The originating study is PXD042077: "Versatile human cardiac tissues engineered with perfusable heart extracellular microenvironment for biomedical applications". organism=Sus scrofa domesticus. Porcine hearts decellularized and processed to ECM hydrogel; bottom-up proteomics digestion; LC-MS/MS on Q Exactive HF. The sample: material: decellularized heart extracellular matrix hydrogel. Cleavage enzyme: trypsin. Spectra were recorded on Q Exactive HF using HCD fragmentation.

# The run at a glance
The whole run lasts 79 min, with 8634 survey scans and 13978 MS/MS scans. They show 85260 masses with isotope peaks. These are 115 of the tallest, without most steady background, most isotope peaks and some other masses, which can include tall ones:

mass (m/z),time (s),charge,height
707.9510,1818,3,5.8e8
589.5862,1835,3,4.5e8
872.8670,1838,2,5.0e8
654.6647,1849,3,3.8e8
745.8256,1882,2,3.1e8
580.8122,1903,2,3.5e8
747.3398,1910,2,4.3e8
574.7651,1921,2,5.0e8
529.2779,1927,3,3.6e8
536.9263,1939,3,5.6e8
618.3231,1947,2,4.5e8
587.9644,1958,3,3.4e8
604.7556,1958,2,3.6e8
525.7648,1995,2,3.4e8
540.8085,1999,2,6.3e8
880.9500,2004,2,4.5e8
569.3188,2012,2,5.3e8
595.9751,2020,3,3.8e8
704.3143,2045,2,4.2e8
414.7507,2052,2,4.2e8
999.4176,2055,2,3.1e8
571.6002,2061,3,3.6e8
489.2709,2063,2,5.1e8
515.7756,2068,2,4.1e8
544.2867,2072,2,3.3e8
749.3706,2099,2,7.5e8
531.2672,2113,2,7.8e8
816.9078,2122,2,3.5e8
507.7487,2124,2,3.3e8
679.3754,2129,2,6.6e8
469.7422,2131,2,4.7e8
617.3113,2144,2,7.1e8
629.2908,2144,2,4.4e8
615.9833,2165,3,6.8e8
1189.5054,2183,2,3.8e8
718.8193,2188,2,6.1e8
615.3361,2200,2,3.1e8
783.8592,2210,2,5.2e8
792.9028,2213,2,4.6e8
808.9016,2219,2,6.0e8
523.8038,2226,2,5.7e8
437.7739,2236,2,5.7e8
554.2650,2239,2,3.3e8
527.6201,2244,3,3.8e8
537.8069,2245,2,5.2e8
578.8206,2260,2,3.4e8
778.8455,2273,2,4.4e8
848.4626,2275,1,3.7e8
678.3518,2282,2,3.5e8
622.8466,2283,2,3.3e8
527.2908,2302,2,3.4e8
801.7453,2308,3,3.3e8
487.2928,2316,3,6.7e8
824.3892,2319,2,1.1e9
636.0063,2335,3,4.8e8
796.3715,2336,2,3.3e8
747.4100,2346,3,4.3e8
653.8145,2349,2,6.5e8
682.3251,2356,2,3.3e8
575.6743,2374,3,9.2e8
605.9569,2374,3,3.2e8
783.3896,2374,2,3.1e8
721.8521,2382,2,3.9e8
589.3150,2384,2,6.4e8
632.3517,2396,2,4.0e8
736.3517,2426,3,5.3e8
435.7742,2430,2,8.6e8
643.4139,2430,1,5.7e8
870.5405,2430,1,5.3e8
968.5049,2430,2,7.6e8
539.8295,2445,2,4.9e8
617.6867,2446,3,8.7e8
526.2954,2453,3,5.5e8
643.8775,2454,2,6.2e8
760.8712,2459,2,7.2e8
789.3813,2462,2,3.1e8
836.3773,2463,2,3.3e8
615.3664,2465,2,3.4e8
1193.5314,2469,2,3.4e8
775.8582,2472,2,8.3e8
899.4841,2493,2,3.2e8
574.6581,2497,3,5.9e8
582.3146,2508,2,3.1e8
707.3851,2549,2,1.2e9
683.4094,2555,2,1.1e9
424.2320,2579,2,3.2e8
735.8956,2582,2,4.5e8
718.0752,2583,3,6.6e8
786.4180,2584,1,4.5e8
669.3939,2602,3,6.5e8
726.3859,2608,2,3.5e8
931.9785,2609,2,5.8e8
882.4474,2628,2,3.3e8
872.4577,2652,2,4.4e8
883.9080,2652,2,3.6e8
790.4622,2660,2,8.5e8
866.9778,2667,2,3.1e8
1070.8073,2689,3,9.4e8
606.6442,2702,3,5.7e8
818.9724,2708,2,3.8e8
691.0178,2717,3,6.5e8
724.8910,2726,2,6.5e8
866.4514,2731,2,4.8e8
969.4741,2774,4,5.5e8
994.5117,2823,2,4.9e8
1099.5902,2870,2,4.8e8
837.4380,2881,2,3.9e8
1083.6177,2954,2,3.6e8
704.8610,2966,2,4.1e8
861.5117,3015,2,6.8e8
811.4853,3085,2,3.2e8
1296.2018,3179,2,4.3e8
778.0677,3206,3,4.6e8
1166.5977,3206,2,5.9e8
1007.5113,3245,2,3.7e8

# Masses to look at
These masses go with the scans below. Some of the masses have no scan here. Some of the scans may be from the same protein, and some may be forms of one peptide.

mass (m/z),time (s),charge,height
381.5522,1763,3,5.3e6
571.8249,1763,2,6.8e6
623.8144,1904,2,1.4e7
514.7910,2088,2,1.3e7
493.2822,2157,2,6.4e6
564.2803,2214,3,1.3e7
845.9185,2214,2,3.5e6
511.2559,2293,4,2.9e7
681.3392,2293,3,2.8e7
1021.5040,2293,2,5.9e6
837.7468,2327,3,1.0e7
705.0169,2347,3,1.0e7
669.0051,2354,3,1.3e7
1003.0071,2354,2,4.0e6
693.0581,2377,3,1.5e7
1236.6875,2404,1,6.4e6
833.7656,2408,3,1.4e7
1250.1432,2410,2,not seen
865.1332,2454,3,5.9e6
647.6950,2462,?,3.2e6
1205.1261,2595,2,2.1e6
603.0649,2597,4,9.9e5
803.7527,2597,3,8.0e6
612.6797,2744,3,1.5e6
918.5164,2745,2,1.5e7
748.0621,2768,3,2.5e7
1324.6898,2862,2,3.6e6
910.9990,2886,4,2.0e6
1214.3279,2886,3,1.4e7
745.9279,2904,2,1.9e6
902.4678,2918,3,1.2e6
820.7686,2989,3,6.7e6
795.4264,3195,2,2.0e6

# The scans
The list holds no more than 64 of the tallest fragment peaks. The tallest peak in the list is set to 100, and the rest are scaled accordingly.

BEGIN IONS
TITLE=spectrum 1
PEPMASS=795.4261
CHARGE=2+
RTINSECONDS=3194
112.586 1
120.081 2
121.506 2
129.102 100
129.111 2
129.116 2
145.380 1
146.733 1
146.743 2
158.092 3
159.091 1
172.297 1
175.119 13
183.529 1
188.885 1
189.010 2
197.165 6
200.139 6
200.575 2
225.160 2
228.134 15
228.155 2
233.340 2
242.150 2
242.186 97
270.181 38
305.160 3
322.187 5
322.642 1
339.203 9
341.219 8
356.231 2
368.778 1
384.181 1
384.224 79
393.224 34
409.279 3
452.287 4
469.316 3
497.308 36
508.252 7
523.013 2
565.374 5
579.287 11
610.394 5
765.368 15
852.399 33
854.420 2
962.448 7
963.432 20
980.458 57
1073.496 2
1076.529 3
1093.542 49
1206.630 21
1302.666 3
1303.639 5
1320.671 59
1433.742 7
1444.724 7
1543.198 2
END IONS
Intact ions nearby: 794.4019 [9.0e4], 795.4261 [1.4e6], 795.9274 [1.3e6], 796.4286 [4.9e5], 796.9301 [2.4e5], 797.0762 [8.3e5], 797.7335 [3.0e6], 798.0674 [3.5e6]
Possible sequences:
1) (cam)-VLNLIQSWADAFR (0.85)
2) none of these (0.15)
Peaks accounted for: 120.081: Imm-F, 129.102: a1, 158.092: y1-NH3, 159.091: Imm-W, 175.119: y1, 200.139: LN-CO internal, 228.134: LN internal, 242.150: IQ internal, 242.186: a2, 270.181: b2, 305.160: y2-NH3, 322.187: y2, 341.219: LNL internal, 356.231: a3, 384.224: b3, 393.224: y3, 469.316: a4, 497.308: b4, 508.252: y4, 579.287: y5, 610.394: b5, 765.368: y6, 852.399: y7, 962.448: y8-H2O, 963.432: y8-NH3, 980.458: y8, 1093.542: y9, 1206.630: y10, 1302.666: y11-H2O, 1303.639: y11-NH3, 1320.671: y11, 1433.742: y12

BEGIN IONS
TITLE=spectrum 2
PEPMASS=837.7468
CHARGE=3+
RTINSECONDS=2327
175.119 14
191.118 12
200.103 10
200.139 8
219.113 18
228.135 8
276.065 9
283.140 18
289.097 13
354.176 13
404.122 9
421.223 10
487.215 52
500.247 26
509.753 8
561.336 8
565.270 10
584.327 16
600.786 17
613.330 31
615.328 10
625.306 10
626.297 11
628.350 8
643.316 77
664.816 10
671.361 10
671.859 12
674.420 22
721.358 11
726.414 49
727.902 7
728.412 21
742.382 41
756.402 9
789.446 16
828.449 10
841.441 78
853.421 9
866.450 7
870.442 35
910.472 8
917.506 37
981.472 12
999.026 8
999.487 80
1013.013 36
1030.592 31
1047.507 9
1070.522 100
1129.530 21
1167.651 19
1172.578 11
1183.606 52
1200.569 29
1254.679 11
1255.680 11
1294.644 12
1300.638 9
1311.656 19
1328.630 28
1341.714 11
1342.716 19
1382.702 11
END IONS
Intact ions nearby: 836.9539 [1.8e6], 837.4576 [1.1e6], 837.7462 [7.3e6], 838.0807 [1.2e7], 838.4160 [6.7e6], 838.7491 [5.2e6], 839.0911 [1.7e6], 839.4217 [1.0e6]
Possible sequences:
1) LRDDLLDC(cam)QAQLAEQVRPGQAD (0.99)
Peaks accounted for: 200.103: QA internal, 200.139: QV-CO internal, 228.135: QV internal, 276.065: DC(cam) internal, 283.140: PGQ internal, 289.097: C(cam)Q internal, 354.176: PGQA internal, 404.122: DC(cam)Q internal, 421.223: b7²⁺, 487.215: y5, 500.247: b4, 565.270: b9²⁺, 600.786: b10²⁺, 613.330: b5, 625.306: y6-H2O, 643.316: y6, 664.816: b11²⁺, 721.358: b12²⁺, 726.414: b6, 742.382: y7, 841.441: b7, 853.421: y8-NH3, 870.442: y8, 981.472: y9-H2O, 999.487: y9, 1013.013: b17²⁺, 1070.522: y10, 1129.530: b9, 1172.578: a10, 1183.606: y11, 1200.569: b10, 1294.644: y12-NH3, 1300.638: a11, 1311.656: y12, 1328.630: b11, 1382.702: y13

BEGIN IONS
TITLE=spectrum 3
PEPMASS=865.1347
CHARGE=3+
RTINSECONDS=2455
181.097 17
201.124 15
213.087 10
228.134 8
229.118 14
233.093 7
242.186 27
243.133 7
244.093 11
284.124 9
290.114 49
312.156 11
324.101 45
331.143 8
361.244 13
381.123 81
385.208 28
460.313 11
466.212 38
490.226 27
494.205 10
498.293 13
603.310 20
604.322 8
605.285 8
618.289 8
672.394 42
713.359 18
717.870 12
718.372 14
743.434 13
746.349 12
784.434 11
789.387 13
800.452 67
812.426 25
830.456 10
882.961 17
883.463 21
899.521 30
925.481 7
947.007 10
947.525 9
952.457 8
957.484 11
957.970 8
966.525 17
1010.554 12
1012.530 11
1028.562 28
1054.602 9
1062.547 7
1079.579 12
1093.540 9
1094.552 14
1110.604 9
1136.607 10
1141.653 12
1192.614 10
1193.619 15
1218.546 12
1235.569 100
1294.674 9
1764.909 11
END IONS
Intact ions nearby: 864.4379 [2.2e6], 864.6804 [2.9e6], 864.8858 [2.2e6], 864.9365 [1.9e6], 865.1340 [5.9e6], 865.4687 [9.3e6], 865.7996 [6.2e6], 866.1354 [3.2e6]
Possible sequences:
1) VEGDGVRVPGLGGTGTLEVGAPDVTLK (0.99)
Peaks accounted for: 201.124: a2, 228.134: GLG internal, 229.118: b2, 242.186: y2-H2O, 284.124: APD internal, 312.156: PDV internal, 361.244: y3, 460.313: y4, 672.394: y6, 713.359: b7, 717.870: b16-H2O²⁺, 718.372: b16-H2O²⁺ M+1, 743.434: y7, 784.434: a8, 800.452: y8, 812.426: b8, 899.521: y9, 1010.554: y10-H2O, 1028.562: y10, 1079.579: b11, 1136.607: b12, 1141.653: y11, 1193.619: b13, 1294.674: b14

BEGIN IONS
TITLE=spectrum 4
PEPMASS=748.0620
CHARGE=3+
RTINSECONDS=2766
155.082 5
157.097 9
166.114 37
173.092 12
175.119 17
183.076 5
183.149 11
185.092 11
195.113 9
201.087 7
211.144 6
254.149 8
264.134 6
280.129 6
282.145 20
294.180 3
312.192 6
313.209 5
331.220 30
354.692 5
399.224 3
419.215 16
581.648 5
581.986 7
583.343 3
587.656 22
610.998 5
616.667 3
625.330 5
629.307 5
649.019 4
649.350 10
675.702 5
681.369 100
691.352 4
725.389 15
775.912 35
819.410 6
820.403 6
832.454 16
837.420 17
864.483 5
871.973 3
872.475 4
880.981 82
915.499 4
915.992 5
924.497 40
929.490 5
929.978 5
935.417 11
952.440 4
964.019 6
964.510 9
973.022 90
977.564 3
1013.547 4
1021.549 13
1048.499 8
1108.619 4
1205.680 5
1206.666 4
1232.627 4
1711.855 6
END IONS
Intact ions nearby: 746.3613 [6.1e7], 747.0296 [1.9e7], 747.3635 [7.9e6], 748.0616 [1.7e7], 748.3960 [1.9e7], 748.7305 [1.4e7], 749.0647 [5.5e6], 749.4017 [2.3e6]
Possible sequences:
1) EAPPSPLTSLALLDEYVDRR (0.99)
Peaks accounted for: 157.097: PS-CO internal, 166.114: y2²⁺, 173.092: a2, 175.119: y1, 183.076: b2-H2O, 183.149: PL-CO internal, 185.092: PS internal, 195.113: PP internal, 201.087: b2, 211.144: PL internal, 264.134: PPS-H2O internal, 280.129: b3-H2O, 282.145: PPS internal, 294.180: PLT-H2O internal, 312.192: PLT internal, 313.209: y2-H2O, 331.220: y2, 354.692: y5²⁺, 399.224: SPLT internal, 419.215: y6²⁺, 583.343: PLTSLA internal, 625.330: y10²⁺, 649.019: y17³⁺, 649.350: y17³⁺ M+1, 681.369: y18³⁺, 691.352: y5-NH3, 725.389: y12²⁺, 775.912: y13²⁺, 819.410: y6-H2O, 832.454: y14²⁺, 837.420: y6, 871.973: y15-H2O²⁺, 872.475: y15-H2O²⁺ M+1, 880.981: y15²⁺, 915.499: y16-H2O²⁺, 924.497: y16²⁺, 935.417: y7-NH3, 952.440: y7, 964.019: y17-H2O²⁺, 964.510: y17-NH3²⁺, 973.022: y17²⁺, 1021.549: y18²⁺, 1048.499: y8-NH3, 1232.627: y10-NH3

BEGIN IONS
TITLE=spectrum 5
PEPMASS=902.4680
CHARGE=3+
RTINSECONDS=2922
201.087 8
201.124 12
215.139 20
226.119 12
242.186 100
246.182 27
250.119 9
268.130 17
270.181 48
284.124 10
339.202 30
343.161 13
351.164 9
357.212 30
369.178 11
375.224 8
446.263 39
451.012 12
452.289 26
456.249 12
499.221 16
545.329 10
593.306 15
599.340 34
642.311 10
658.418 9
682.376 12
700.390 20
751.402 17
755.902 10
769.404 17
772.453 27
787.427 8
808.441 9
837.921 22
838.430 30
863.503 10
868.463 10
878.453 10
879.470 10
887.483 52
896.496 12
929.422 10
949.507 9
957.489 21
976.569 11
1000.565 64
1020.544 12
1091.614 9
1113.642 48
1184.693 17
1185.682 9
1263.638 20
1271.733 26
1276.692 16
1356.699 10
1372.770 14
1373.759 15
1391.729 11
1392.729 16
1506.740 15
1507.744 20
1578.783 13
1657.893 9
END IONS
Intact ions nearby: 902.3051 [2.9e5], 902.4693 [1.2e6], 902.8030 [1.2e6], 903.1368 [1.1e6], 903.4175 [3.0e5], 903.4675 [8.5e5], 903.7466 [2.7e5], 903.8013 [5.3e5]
Possible sequences:
1) (cam)-LVSLETSC(cam)TPSTTSAILDNLVAEVK (0.75)
2) none of these (0.25)
Peaks accounted for: 201.087: AE internal, 201.124: SL internal, 242.186: a2, 246.182: y2, 270.181: b2, 339.202: b3-H2O, 343.161: LDN internal, 357.212: b3, 375.224: y3, 446.263: y4, 452.289: b4-H2O, 456.249: ILDN internal, 545.329: y5, 599.340: b5, 658.418: y6, 682.376: b6-H2O, 700.390: b6, 769.404: b7-H2O, 772.453: y7, 787.427: b7, 887.483: y8, 929.422: b8-H2O, 1000.565: y9, 1113.642: y10, 1184.693: y11, 1271.733: y12, 1372.770: y13, 1657.893: y16

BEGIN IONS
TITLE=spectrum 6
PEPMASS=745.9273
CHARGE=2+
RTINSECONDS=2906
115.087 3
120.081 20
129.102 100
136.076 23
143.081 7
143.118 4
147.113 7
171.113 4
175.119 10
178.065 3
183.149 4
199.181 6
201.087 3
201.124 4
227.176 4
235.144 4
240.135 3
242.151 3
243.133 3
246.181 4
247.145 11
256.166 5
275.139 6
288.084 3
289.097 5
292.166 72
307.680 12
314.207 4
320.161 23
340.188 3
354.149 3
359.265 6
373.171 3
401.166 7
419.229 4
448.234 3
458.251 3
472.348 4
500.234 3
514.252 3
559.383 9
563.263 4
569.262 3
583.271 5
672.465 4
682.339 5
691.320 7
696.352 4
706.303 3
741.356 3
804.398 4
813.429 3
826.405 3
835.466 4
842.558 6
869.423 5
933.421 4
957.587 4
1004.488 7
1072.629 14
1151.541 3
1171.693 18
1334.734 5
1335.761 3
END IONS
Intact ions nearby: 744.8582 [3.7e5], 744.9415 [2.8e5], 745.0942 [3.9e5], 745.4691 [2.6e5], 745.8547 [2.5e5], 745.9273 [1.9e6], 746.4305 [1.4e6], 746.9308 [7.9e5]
Possible sequences:
1) (cam)-VYVDDGLISLLVK (0.70)
2) none of these (0.30)
Peaks accounted for: 129.102: a1, 136.076: Imm-Y, 143.118: GL-CO internal, 147.113: y1, 171.113: GL internal, 199.181: LI-CO internal, 201.124: IS internal, 227.176: LI internal, 246.181: y2, 288.084: DDG internal, 292.166: a2, 314.207: LIS internal, 320.161: b2, 359.265: y3, 401.166: DDGL internal, 419.229: b3, 472.348: y4, 559.383: y5, 672.465: y6, 706.303: b6, 957.587: y9, 1072.629: y10, 1171.693: y11

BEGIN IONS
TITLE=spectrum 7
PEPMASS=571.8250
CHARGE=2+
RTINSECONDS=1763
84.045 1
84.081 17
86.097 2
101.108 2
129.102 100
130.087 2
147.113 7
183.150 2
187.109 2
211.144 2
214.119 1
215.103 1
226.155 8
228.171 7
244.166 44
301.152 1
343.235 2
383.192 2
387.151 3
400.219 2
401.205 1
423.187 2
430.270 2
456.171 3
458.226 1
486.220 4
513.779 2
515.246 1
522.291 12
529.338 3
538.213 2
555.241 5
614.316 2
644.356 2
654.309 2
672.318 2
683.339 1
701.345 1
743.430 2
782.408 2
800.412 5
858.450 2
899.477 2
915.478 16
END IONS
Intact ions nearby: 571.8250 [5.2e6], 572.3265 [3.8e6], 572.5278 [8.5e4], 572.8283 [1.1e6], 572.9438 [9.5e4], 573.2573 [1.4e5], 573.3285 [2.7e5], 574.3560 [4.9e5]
Possible sequences:
1) VKGDVDVSVPK (0.99)
Peaks accounted for: 84.081: Imm-K-NH3, 101.108: Imm-K, 129.102: y1-H2O, 130.087: y1-NH3, 147.113: y1, 187.109: VS internal, 211.144: b2-NH3, 215.103: DV internal, 226.155: y2-H2O, 228.171: b2, 244.166: y2, 301.152: KGD internal, 343.235: y3, 383.192: b4-NH3, 387.151: GDVD internal, 400.219: b4, 401.205: VDVS internal, 430.270: y4, 513.779: y10-NH3²⁺, 522.291: y10²⁺, 529.338: y5, 614.316: b6, 644.356: y6, 743.430: y7, 782.408: b8-H2O, 800.412: b8, 858.450: y8, 899.477: b9, 915.478: y9

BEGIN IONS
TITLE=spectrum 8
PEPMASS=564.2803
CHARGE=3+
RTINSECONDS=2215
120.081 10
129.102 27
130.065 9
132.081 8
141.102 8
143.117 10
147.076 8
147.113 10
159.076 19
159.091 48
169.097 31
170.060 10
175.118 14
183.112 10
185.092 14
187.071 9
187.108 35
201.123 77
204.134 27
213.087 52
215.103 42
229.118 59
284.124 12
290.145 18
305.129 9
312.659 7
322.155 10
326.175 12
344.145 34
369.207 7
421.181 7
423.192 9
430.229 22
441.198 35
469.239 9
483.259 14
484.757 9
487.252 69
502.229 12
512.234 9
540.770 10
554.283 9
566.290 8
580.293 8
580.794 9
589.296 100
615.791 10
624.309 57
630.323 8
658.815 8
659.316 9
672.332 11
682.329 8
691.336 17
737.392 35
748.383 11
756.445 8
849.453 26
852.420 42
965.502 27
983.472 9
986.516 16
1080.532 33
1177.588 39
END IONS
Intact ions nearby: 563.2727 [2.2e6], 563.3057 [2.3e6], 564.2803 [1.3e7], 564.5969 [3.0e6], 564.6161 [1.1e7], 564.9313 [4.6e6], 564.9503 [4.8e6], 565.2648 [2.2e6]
Possible sequences:
1) VDIDAPDIDIHGPEGK (0.99)
Peaks accounted for: 129.102: y1-H2O, 141.102: AP-CO internal, 147.113: y1, 159.076: DA-CO internal, 169.097: AP internal, 185.092: PD-CO internal, 187.071: DA internal, 187.108: a2, 201.123: DI-CO internal, 204.134: y2, 213.087: PD internal, 215.103: b2, 229.118: DI internal, 284.124: DAP internal, 312.659: y6²⁺, 344.145: DID internal, 421.181: HGPE internal, 430.229: y4, 441.198: PDID internal, 469.239: y5-H2O, 483.259: y9²⁺, 487.252: y5, 540.770: y10²⁺, 554.283: PDIDI internal, 580.293: y11-H2O²⁺, 580.794: y11-H2O²⁺ M+1, 589.296: y11²⁺, 624.309: y6, 682.329: y13²⁺, 691.336: PDIDIH internal, 737.392: y7, 852.420: y8, 965.502: y9, 1080.532: y10, 1177.588: y11

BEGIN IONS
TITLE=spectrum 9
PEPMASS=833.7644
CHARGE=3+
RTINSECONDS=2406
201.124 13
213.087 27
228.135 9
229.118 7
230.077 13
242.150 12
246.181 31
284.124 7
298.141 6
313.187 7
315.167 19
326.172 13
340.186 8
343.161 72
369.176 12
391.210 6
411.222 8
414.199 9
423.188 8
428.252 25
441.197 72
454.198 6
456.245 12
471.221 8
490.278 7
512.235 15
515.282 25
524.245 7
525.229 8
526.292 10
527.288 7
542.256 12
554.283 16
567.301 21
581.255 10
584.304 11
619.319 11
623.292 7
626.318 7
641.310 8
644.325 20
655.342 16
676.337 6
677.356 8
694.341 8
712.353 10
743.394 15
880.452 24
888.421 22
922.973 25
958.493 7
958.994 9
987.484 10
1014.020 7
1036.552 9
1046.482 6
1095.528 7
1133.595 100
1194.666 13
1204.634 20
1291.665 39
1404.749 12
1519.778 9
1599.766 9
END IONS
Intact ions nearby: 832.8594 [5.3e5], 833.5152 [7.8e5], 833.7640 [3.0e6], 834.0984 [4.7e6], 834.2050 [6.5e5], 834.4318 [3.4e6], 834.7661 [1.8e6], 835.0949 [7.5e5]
Possible sequences:
1) LGGDIQAPDLDISAPGVHVEGPDVK (0.99)
Peaks accounted for: 201.124: IS internal, 213.087: PD internal, 228.135: b3, 229.118: DI internal, 230.077: GGD internal, 242.150: IQ internal, 246.181: y2, 284.124: APD internal, 313.187: IQA internal, 315.167: a4, 326.172: PDL internal, 343.161: b4, 369.176: GPDV internal, 391.210: PGVH internal, 414.199: GDIQ internal, 428.252: a5, 441.197: PDLD internal, 456.245: b5, 490.278: PGVHV internal, 515.282: y5, 554.283: PDLDI internal, 567.301: y11²⁺, 584.304: b6, 619.319: PGVHVE internal, 626.318: y6-H2O, 641.310: PDLDIS internal, 644.325: y6, 655.342: b7, 743.394: y7, 880.452: y8, 922.973: y18²⁺, 958.493: y19²⁺, 958.994: y19²⁺ M+1, 1095.528: b11, 1133.595: y11, 1204.634: y12, 1291.665: y13, 1404.749: y14, 1519.778: y15

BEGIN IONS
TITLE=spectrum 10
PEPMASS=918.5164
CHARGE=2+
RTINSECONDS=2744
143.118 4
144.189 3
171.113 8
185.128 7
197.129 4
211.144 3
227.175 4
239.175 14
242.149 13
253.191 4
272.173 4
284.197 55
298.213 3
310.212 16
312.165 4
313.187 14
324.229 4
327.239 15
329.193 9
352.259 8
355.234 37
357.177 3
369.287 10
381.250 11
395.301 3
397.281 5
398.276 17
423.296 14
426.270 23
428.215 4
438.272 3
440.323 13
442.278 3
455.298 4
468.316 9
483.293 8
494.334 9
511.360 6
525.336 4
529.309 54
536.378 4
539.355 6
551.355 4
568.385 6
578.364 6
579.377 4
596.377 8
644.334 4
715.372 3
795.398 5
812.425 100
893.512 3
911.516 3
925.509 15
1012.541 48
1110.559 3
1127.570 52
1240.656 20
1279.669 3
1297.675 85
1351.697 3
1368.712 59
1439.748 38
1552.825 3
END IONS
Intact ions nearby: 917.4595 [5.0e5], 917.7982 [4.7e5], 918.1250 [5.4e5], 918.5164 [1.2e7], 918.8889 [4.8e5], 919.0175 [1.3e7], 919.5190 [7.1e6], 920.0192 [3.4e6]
Possible sequences:
1) LGLLAAGLDSLPADSLGPR (0.99)
Peaks accounted for: 143.118: a2, 171.113: b2, 185.128: LA internal, 211.144: LP internal, 227.175: LL internal, 242.149: AGL internal, 272.173: y2, 284.197: b3, 298.213: LLA internal, 312.165: y3-NH3, 313.187: LAAG internal, 329.193: y3, 355.234: GLLA internal, 357.177: AGLD internal, 369.287: a4, 397.281: b4, 440.323: a5, 442.278: y4, 468.316: b5, 511.360: a6, 529.309: y5, 539.355: b6, 568.385: a7, 578.364: b7-H2O, 596.377: b7, 644.334: y6, 715.372: y7, 795.398: y8-NH3, 812.425: y8, 893.512: b10-H2O, 911.516: b10, 925.509: y9, 1012.541: y10, 1127.570: y11, 1240.656: y12, 1279.669: y13-H2O, 1297.675: y13, 1368.712: y14, 1439.748: y15, 1552.825: y16

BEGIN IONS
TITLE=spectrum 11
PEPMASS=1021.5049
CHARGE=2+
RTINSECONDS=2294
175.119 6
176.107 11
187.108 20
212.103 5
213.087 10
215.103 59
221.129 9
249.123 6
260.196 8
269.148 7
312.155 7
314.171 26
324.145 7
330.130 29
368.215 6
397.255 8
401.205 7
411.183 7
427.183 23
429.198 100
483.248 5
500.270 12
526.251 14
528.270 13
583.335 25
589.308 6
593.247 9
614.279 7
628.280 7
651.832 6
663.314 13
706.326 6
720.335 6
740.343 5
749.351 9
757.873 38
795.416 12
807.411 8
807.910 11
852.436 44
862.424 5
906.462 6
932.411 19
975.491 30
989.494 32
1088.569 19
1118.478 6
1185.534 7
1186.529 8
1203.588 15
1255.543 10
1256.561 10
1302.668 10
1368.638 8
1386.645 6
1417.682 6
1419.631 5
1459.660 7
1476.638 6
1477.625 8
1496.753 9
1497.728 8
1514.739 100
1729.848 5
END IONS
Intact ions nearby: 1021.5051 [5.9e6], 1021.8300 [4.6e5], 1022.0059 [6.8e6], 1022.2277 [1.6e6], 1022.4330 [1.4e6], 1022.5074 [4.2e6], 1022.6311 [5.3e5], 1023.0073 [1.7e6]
Possible sequences:
1) VDVDVPDVDVHGPDWHLK (0.99)
Peaks accounted for: 187.108: a2, 213.087: PD internal, 215.103: b2, 260.196: y2, 312.155: DVP internal, 314.171: b3, 324.145: WH internal, 330.130: DVD internal, 397.255: y3, 401.205: a4, 411.183: b4-H2O, 427.183: DVPD internal, 429.198: b4, 500.270: a5, 526.251: PDVDV internal, 528.270: b5, 583.335: y4, 651.832: y11²⁺, 663.314: PDVDVH internal, 740.343: b7, 749.351: y13-NH3²⁺, 757.873: y13²⁺, 795.416: y6, 807.411: y14²⁺, 807.910: y14²⁺ M+1, 852.436: y7, 989.494: y8, 1088.569: y9, 1203.588: y10, 1302.668: y11, 1417.682: y12, 1459.660: b14, 1497.728: y13-NH3, 1514.739: y13

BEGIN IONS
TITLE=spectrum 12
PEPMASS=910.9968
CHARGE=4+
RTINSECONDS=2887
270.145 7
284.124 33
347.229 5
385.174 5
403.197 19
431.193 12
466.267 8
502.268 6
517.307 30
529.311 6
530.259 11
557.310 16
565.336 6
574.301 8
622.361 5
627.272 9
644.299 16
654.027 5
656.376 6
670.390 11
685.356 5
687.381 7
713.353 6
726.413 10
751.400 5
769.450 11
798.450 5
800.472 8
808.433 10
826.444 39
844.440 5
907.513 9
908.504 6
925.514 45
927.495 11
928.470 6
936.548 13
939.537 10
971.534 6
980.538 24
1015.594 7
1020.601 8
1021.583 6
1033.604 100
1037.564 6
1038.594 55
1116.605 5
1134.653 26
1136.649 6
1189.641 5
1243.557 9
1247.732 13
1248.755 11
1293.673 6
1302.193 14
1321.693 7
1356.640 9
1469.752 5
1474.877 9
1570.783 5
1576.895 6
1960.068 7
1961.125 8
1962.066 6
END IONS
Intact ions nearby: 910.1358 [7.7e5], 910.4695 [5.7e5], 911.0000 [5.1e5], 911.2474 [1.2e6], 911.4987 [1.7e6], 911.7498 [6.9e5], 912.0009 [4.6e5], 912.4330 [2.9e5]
Possible sequences:
1) VPATPVGFGVIPEGFVNPGETTGGLLTPPLHEILSK (0.90)
Peaks accounted for: 270.145: PAT internal, 284.124: PEG internal, 347.229: y3, 385.174: PGET internal, 431.193: PEGF internal, 466.267: b5, 517.307: y9²⁺, 530.259: PEGFV internal, 557.310: PVGFGV internal, 565.336: b6, 574.301: PPLHE internal, 622.361: b7, 654.027: y19³⁺, 687.381: PPLHEI internal, 726.413: y6, 751.400: b8-H2O, 798.450: a9, 808.433: b9-H2O, 826.444: b9, 907.513: b10-H2O, 925.514: b10, 936.548: y8, 971.534: y19-H2O²⁺, 980.538: y19²⁺, 1015.594: y9-H2O, 1020.601: b11-H2O, 1033.604: y9, 1037.564: y20²⁺, 1038.594: b11, 1134.653: y10, 1247.732: y11, 1293.673: y25-NH3²⁺, 1302.193: y25²⁺, 1321.693: b14, 1474.877: y14, 1960.068: y19

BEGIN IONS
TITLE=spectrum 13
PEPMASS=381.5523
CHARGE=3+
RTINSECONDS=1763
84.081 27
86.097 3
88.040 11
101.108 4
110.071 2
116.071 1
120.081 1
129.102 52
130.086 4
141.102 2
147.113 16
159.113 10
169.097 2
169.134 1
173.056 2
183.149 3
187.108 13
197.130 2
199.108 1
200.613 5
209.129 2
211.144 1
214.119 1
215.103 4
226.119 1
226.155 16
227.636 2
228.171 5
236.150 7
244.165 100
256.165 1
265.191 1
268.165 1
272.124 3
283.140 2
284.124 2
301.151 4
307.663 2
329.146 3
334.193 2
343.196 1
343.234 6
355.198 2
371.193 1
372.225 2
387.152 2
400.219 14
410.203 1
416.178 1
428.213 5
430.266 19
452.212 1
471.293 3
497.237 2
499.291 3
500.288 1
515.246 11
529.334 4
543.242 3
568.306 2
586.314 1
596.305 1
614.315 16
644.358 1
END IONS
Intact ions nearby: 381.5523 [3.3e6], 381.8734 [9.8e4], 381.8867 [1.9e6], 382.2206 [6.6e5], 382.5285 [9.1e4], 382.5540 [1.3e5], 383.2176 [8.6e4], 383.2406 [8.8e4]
The same neutral mass as scan 7, at another charge and at about the same time. The peaks in common include scan 7's b4, b6, y1, y2, y3, y4, y5 and y6.
Possible sequences:
1) VKGDVDVSVPK (0.99)
Peaks accounted for: 84.081: Imm-K-NH3, 88.040: Imm-D, 101.108: Imm-K, 129.102: y1-H2O, 130.086: y1-NH3, 147.113: y1, 159.113: VS-CO internal, 169.097: VS-H2O internal, 169.134: VP-CO internal, 173.056: GD internal, 187.108: VS internal, 197.130: VP internal, 200.613: b4²⁺, 211.144: b2-NH3, 215.103: DV internal, 226.155: y2-H2O, 228.171: b2, 244.165: y2, 256.165: y5-H2O²⁺, 268.165: b3-NH3, 272.124: GDV internal, 301.151: KGD internal, 307.663: b6²⁺, 343.234: y3, 372.225: a4, 387.152: GDVD internal, 400.219: b4, 430.266: y4, 471.293: a5, 499.291: b5, 529.334: y5, 596.305: b6-H2O, 614.315: b6, 644.358: y6

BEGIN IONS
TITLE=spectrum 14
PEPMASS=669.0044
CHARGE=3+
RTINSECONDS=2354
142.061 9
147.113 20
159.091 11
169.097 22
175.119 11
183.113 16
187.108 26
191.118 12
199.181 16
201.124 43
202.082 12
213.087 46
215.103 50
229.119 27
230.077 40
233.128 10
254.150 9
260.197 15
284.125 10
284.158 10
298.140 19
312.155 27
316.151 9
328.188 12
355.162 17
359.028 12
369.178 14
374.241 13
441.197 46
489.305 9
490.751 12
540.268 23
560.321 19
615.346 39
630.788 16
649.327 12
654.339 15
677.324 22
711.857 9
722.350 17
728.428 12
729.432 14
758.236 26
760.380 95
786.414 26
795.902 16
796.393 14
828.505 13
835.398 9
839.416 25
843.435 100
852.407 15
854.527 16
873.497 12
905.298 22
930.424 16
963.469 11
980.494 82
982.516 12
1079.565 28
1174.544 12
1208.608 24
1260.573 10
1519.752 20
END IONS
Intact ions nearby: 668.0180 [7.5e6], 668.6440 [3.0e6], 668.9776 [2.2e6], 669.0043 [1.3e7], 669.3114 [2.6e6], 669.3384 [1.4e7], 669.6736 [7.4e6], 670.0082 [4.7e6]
Possible sequences:
1) VDISAPDVEVHGPEWNLK (0.99)
Peaks accounted for: 147.113: y1, 159.091: Imm-W, 169.097: AP internal, 183.113: IS-H2O internal, 187.108: a2, 201.124: IS internal, 213.087: PD internal, 215.103: b2, 229.119: DI internal, 260.197: y2, 284.125: APD internal, 298.140: DIS-H2O internal, 312.155: PDV internal, 316.151: DIS internal, 328.188: b3, 374.241: y3, 441.197: PDVE internal, 490.751: y8²⁺, 540.268: PDVEV internal, 560.321: y4, 654.339: y11²⁺, 677.324: PDVEVH internal, 711.857: y12²⁺, 760.380: y13²⁺, 786.414: y6, 795.902: y14²⁺, 839.416: y15²⁺, 843.435: y7, 963.469: y8-NH3, 980.494: y8, 1079.565: y9, 1208.608: y10, 1519.752: y13

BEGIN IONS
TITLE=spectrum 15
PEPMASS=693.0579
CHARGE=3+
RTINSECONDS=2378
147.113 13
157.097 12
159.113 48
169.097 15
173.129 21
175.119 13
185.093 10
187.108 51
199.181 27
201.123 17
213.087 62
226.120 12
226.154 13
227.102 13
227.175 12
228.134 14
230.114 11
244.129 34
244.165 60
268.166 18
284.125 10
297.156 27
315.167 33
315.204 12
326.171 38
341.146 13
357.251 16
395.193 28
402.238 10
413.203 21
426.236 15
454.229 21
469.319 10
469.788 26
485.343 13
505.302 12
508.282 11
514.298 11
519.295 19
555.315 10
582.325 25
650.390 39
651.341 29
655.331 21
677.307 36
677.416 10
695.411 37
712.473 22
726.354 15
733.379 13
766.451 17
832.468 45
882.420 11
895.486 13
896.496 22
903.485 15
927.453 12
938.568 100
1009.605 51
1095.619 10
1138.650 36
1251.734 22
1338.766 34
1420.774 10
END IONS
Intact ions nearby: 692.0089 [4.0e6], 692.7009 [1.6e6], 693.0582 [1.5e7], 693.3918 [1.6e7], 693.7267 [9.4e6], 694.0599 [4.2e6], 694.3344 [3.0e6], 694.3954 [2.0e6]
Possible sequences:
1) VSVGAPDLSLEAPEGGIKLPK (0.99)
Peaks accounted for: 147.113: y1, 157.097: VG internal, 159.113: a2, 169.097: b2-H2O, 173.129: LS-CO internal, 185.093: PD-CO internal, 187.108: b2, 201.123: LS internal, 213.087: PD internal, 226.120: GAP internal, 226.154: y2-H2O, 227.102: PE internal, 228.134: VGA internal, 244.129: SVG internal, 244.165: y2, 268.166: b3-H2O, 284.125: APD internal, 315.167: SVGA internal, 326.171: PDL internal, 341.146: GAPD internal, 357.251: y3, 413.203: PDLS internal, 454.229: PEGGI internal, 469.788: y9²⁺, 485.343: y4, 505.302: y10²⁺, 582.325: PEGGIK internal, 655.331: PDLSLE internal, 712.473: y7, 832.468: y16²⁺, 896.496: y18²⁺, 938.568: y9, 1009.605: y10, 1138.650: y11, 1251.734: y12, 1338.766: y13

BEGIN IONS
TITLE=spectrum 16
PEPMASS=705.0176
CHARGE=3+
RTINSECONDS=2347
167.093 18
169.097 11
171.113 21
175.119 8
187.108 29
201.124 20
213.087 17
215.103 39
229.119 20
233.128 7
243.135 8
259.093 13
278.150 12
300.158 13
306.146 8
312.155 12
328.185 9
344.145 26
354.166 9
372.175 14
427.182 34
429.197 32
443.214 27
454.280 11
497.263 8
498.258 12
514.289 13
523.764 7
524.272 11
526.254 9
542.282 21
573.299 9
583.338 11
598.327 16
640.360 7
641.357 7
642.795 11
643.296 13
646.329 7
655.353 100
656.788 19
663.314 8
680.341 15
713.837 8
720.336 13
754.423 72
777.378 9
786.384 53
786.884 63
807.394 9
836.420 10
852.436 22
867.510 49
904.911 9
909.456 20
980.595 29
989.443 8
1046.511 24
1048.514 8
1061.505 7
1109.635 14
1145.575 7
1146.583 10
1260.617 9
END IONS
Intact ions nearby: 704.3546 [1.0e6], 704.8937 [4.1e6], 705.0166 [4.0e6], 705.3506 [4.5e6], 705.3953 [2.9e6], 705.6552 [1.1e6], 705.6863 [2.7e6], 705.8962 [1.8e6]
Possible sequences:
1) VDIDVPDVDVHGPDWH(cam)LK (0.65)
2) VDIDVPDVDVHGPDWHLK(cam) (0.10)
3) none of these (0.25)
Localization is not certain.
Peaks accounted for under the best match: 187.108: a2, 215.103: b2, 312.155: DVP internal, 328.185: b3, 344.145: DID internal, 427.182: DVPD internal, 429.197: DVDV internal, 443.214: b4, 454.280: y3, 514.289: a5, 523.764: y8²⁺, 524.272: b5-H2O, 526.254: PDVDV internal, 542.282: b5, 573.299: y9²⁺, 640.360: y4, 663.314: PDVDVH internal, 680.341: y11²⁺, 777.378: y13-H2O²⁺, 786.384: y13²⁺, 786.884: y13²⁺ M+1, 852.436: y6, 909.456: y7, 1046.511: y8, 1145.575: y9, 1146.583: y9 M+1, 1260.617: y10

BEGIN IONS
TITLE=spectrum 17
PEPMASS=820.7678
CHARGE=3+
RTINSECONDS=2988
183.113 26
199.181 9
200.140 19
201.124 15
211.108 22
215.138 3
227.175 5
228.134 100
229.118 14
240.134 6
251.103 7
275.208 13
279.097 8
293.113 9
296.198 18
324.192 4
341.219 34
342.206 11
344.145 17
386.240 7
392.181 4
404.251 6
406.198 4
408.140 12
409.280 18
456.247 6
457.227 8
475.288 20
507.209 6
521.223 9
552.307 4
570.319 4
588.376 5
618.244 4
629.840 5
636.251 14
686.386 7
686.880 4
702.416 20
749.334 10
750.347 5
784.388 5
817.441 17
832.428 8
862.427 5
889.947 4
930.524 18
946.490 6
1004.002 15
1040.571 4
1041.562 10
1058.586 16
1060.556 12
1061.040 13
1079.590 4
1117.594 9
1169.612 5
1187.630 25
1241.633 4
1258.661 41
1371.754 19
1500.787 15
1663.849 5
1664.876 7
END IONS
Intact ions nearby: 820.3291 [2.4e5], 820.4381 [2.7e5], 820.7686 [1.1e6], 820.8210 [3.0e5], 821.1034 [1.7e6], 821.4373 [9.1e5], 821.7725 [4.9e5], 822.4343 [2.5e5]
Possible sequences: no peptide assigned

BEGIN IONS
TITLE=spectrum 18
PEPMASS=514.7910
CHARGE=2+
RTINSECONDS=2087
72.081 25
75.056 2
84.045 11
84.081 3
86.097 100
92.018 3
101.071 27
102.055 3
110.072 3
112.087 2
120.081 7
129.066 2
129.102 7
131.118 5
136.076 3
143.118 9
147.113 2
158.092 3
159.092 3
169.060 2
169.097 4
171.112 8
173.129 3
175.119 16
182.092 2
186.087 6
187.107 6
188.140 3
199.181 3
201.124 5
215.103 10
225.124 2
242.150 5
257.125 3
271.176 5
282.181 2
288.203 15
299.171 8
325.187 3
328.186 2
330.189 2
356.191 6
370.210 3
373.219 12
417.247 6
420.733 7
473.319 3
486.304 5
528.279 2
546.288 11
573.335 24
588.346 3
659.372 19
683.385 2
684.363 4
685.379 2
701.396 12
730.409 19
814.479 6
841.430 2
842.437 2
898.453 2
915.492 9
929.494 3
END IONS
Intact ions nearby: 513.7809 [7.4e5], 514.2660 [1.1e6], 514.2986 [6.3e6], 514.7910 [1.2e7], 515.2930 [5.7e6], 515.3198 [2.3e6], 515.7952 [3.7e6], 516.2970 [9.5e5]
Possible sequences:
1) LGQALEELR (0.99)
Peaks accounted for: 84.045: Imm-E-H2O, 86.097: Imm-L/I, 101.071: Imm-Q, 102.055: Imm-E, 112.087: Imm-R-NH3, 143.118: a2, 158.092: y1-NH3, 171.112: b2, 175.119: y1, 186.087: GQ internal, 257.125: GQA internal, 271.176: a3, 288.203: y2, 299.171: b3, 330.189: y5²⁺, 370.210: b4, 417.247: y3, 420.733: y7-H2O²⁺, 528.279: y4-H2O, 546.288: y4, 659.372: y5, 730.409: y6, 915.492: y8

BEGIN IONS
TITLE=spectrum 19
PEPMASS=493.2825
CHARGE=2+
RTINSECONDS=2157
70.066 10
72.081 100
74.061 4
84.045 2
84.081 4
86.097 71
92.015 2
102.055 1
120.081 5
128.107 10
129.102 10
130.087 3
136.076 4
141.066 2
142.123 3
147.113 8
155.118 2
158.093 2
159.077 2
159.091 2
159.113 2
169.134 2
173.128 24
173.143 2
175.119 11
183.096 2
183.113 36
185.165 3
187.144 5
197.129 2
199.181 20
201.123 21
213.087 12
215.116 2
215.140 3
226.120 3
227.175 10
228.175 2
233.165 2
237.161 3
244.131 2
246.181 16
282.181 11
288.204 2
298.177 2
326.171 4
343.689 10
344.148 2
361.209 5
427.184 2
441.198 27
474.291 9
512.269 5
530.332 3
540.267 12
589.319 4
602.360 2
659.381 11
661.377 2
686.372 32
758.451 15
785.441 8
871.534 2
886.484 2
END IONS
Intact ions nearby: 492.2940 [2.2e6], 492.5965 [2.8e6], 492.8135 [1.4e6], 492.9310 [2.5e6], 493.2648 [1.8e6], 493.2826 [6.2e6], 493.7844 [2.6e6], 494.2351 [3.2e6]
Possible sequences:
1) VTVPDIDVK (0.99)
Peaks accounted for: 70.066: Imm-P, 72.081: Imm-V, 74.061: Imm-T, 84.081: Imm-K-NH3, 86.097: Imm-L/I, 129.102: y1-H2O, 130.087: y1-NH3, 147.113: y1, 169.134: VP-CO internal, 173.128: a2, 183.113: b2-H2O, 197.129: VP internal, 201.123: b2, 213.087: PD internal, 246.181: y2, 282.181: b3-H2O, 298.177: TVP internal, 326.171: PDI internal, 343.689: y6²⁺, 344.148: DID internal, 361.209: y3, 441.198: PDID internal, 474.291: y4, 512.269: b5, 540.267: PDIDV internal, 589.319: y5, 686.372: y6, 785.441: y7, 886.484: y8

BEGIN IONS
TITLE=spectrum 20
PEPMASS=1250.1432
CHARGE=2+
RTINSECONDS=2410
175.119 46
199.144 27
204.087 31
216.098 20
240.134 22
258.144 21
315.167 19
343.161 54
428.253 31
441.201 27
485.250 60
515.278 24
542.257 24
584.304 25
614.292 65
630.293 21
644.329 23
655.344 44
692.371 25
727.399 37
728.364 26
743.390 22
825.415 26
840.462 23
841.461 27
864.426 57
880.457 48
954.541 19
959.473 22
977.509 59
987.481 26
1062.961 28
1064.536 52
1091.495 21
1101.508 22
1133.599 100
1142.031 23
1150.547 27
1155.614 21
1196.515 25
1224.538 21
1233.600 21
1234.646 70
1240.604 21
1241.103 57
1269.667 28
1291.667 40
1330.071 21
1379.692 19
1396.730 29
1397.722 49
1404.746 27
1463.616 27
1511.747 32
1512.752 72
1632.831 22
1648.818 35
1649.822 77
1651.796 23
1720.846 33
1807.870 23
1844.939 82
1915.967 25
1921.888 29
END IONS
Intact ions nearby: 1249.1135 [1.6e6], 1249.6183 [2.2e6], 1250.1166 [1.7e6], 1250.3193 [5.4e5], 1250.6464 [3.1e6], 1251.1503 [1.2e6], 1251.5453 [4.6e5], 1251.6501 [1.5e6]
Same neutral mass as scan 9, at another charge and at about the same time. The peaks in common include that scan's b7, y5, y6, y7, y8, y11, y13 and y14.
Possible sequences:
1) LGGDIQAPDLDISAPGVHVEGPDVK (0.90)
Peaks accounted for: 315.167: a4, 343.161: b4, 441.201: PDLD internal, 515.278: y5, 584.304: b6, 644.329: y6, 655.344: b7, 743.390: y7, 880.457: y8, 1133.599: y11, 1291.667: y13, 1404.746: y14, 1632.831: y16, 1844.939: y18, 1915.967: y19

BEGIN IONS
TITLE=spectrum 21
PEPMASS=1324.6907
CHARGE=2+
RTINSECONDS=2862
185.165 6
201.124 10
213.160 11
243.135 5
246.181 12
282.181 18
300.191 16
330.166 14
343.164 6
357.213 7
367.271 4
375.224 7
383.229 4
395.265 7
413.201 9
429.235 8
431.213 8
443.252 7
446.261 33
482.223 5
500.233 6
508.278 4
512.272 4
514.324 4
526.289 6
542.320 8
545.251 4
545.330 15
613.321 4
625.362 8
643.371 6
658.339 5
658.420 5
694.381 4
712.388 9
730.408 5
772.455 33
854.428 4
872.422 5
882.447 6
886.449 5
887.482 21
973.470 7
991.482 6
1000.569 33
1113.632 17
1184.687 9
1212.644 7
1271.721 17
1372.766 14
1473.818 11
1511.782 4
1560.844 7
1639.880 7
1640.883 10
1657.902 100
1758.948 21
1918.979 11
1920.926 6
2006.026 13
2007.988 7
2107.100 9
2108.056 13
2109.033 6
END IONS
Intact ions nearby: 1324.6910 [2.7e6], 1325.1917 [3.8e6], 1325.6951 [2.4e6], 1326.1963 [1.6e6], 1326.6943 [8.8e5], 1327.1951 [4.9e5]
Possible sequences:
1) LVSLETSC(cam)TPSTTSAILDNLVAEVK (0.99)
Peaks accounted for: 185.165: a2, 201.124: SL internal, 213.160: b2, 243.135: LE internal, 246.181: y2, 282.181: b3-H2O, 300.191: b3, 330.166: SLE internal, 343.164: LDN internal, 357.213: y3-H2O, 375.224: y3, 395.265: b4-H2O, 429.235: y4-NH3, 431.213: SLET internal, 446.261: y4, 514.324: a5, 542.320: b5, 545.330: y5, 625.362: b6-H2O, 643.371: b6, 658.420: y6, 712.388: b7-H2O, 730.408: b7, 772.455: y7, 872.422: b8-H2O, 887.482: y8, 973.470: b9-H2O, 991.482: b9, 1000.569: y9, 1184.687: y11, 1271.721: y12, 1372.766: y13, 1473.818: y14, 1560.844: y15, 1639.880: y16-H2O, 1640.883: y16-NH3, 1657.902: y16, 1758.948: y17, 1918.979: y18, 2006.026: y19

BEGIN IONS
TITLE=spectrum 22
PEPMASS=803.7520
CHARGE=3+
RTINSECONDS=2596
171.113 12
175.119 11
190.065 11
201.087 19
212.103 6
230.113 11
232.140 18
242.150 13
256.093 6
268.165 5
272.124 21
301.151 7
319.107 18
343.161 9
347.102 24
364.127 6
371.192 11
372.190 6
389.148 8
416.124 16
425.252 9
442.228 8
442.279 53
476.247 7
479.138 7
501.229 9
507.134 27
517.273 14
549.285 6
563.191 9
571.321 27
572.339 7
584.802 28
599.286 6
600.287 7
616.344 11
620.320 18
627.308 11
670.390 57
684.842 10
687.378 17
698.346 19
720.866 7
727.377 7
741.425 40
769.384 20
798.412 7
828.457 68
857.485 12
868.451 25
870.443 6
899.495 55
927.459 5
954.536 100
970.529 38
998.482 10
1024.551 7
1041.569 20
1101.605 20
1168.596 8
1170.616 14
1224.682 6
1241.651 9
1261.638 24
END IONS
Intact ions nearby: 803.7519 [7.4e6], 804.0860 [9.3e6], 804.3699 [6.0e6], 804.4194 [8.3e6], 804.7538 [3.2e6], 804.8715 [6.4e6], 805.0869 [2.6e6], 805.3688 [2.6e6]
Possible sequences:
1) AVAEAGQAAVTQAAEAAASAVEPVAR (0.99)
Peaks accounted for: 171.113: b2, 175.119: y1, 201.087: AE internal, 212.103: TQ-H2O internal, 230.113: TQ internal, 242.150: b3, 268.165: PVA internal, 272.124: AEA internal, 301.151: TQA internal, 343.161: AAEA internal, 371.192: b4, 372.190: TQAA internal, 425.252: y4-NH3, 442.228: b5, 442.279: y4, 571.321: y5, 627.308: b7, 670.390: y6, 698.346: b8, 741.425: y7, 769.384: b9, 828.457: y8, 868.451: b10, 899.495: y9, 970.529: y10, 1024.551: y11-NH3, 1041.569: y11, 1168.596: b13, 1170.616: y12, 1241.651: y13

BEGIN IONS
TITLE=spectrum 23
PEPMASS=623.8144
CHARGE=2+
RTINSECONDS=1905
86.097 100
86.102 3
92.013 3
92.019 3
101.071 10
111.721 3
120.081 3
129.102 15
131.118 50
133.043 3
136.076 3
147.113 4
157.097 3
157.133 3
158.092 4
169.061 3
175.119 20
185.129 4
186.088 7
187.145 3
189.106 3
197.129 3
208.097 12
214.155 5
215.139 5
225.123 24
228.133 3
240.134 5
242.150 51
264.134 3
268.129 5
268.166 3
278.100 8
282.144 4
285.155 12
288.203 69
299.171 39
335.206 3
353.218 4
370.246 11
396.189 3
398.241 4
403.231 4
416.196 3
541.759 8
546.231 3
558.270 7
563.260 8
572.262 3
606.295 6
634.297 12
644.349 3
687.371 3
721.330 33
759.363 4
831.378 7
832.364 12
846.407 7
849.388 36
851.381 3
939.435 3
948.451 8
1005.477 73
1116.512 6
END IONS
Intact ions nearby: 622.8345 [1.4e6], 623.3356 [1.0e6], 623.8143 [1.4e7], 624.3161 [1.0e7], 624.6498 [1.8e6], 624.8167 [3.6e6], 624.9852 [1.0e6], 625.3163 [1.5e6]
Possible sequences:
1) LQGVQSAC(cam)DLR (0.99)
Peaks accounted for: 86.097: Imm-L/I, 101.071: Imm-Q, 129.102: GV-CO internal, 133.043: Imm-C(cam), 157.097: GV internal, 158.092: y1-NH3, 175.119: y1, 186.088: QG internal, 214.155: a2, 225.123: b2-NH3, 228.133: VQ internal, 242.150: b2, 282.144: b3-NH3, 285.155: QGV internal, 288.203: y2, 299.171: b3, 370.246: a4, 398.241: b4, 403.231: y3, 416.196: y7-H2O²⁺, 546.231: y4-NH3, 558.270: y10-H2O²⁺, 563.260: y4, 634.297: y5, 721.330: y6, 831.378: y7-H2O, 832.364: y7-NH3, 849.388: y7, 948.451: y8, 1005.477: y9, 1116.512: y10-NH3

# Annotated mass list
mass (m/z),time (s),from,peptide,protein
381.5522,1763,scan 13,VKGDVDVSVPK,AHNAK
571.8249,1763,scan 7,VKGDVDVSVPK,AHNAK
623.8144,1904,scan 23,LQGVQSAC(cam)DLR,EMI domain-containing protein (A0A8D1WEG5)
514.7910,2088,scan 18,LGQALEELR,Smoothelin (A0A8D0LSN2)
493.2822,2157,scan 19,VTVPDIDVK,AHNAK
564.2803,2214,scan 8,VDIDAPDIDIHGPEGK,AHNAK
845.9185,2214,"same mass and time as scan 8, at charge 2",VDIDAPDIDIHGPEGK,AHNAK
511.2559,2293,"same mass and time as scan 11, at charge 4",VDVDVPDVDVHGPDWHLK,AHNAK
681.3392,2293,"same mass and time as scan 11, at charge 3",VDVDVPDVDVHGPDWHLK,AHNAK
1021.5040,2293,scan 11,VDVDVPDVDVHGPDWHLK,AHNAK
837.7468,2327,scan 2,LRDDLLDC(cam)QAQLAEQVRPGQAD,EMI domain-containing protein (A0A8D1WEG5)
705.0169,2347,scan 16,VDIDVPDVDVHGPDWH(cam)LK (uncertain),"AHNAK, if the peptide is right"
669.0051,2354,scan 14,VDISAPDVEVHGPEWNLK,AHNAK
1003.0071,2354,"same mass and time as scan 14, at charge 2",VDISAPDVEVHGPEWNLK,AHNAK
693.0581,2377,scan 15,VSVGAPDLSLEAPEGGIKLPK,AHNAK
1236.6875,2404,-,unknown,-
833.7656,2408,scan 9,LGGDIQAPDLDISAPGVHVEGPDVK,AHNAK
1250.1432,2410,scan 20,LGGDIQAPDLDISAPGVHVEGPDVK,AHNAK
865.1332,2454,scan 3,VEGDGVRVPGLGGTGTLEVGAPDVTLK,AHNAK
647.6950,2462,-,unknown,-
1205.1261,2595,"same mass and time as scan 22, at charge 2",AVAEAGQAAVTQAAEAAASAVEPVAR,Smoothelin (A0A8D0LSN2)
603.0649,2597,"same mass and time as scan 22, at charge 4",AVAEAGQAAVTQAAEAAASAVEPVAR,Smoothelin (A0A8D0LSN2)
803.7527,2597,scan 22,AVAEAGQAAVTQAAEAAASAVEPVAR,Smoothelin (A0A8D0LSN2)
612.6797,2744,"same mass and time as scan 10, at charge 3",LGLLAAGLDSLPADSLGPR,EMI domain-containing protein (A0A8D1WEG5)
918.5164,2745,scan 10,LGLLAAGLDSLPADSLGPR,EMI domain-containing protein (A0A8D1WEG5)
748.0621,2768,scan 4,EAPPSPLTSLALLDEYVDRR,EMI domain-containing protein (A0A8D1WEG5)
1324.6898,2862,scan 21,LVSLETSC(cam)TPSTTSAILDNLVAEVK,EMI domain-containing protein (A0A8D1WEG5)
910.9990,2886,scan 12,VPATPVGFGVIPEGFVNPGETTGGLLTPPLHEILSK,EMI domain-containing protein (A0A8D1WEG5)
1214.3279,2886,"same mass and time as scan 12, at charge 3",VPATPVGFGVIPEGFVNPGETTGGLLTPPLHEILSK,EMI domain-containing protein (A0A8D1WEG5)
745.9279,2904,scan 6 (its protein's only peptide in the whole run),(cam)-VYVDDGLISLLVK (uncertain),"PKM, if the peptide is right (rests on one peptide)"
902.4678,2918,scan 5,(cam)-LVSLETSC(cam)TPSTTSAILDNLVAEVK (uncertain),"EMI domain-containing protein (A0A8D1WEG5), if the peptide is right"
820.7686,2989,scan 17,unknown,-
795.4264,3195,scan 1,(cam)-VLNLIQSWADAFR,TOM1

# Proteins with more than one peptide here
- Scans 2, 4, 10, 12, 21 and 23: 6 peptides of EMI domain-containing protein (A0A8D1WEG5). These scans cover residues 219-254, 288-307, 323-333, 514-538, 703-721 and 745-766 of its 766 residues. Scan 5 may belong here too.
- Scans 3, 7, 8, 9, 11, 13, 14, 15, 19 and 20: 8 peptides of AHNAK nucleoprotein (AHNAK, A0ABB5UP96). These scans cover residues 598-606, 731-748, 979-996, 1208-1218, 4206-4221, 5353-5377, 5578-5604 and 5623-5643 of its 6127 residues. Scan 16 may belong here too.
- Scans 18 and 22: 2 peptides of Smoothelin (A0A8D0LSN2). These scans cover residues 19-53 of its 513 residues.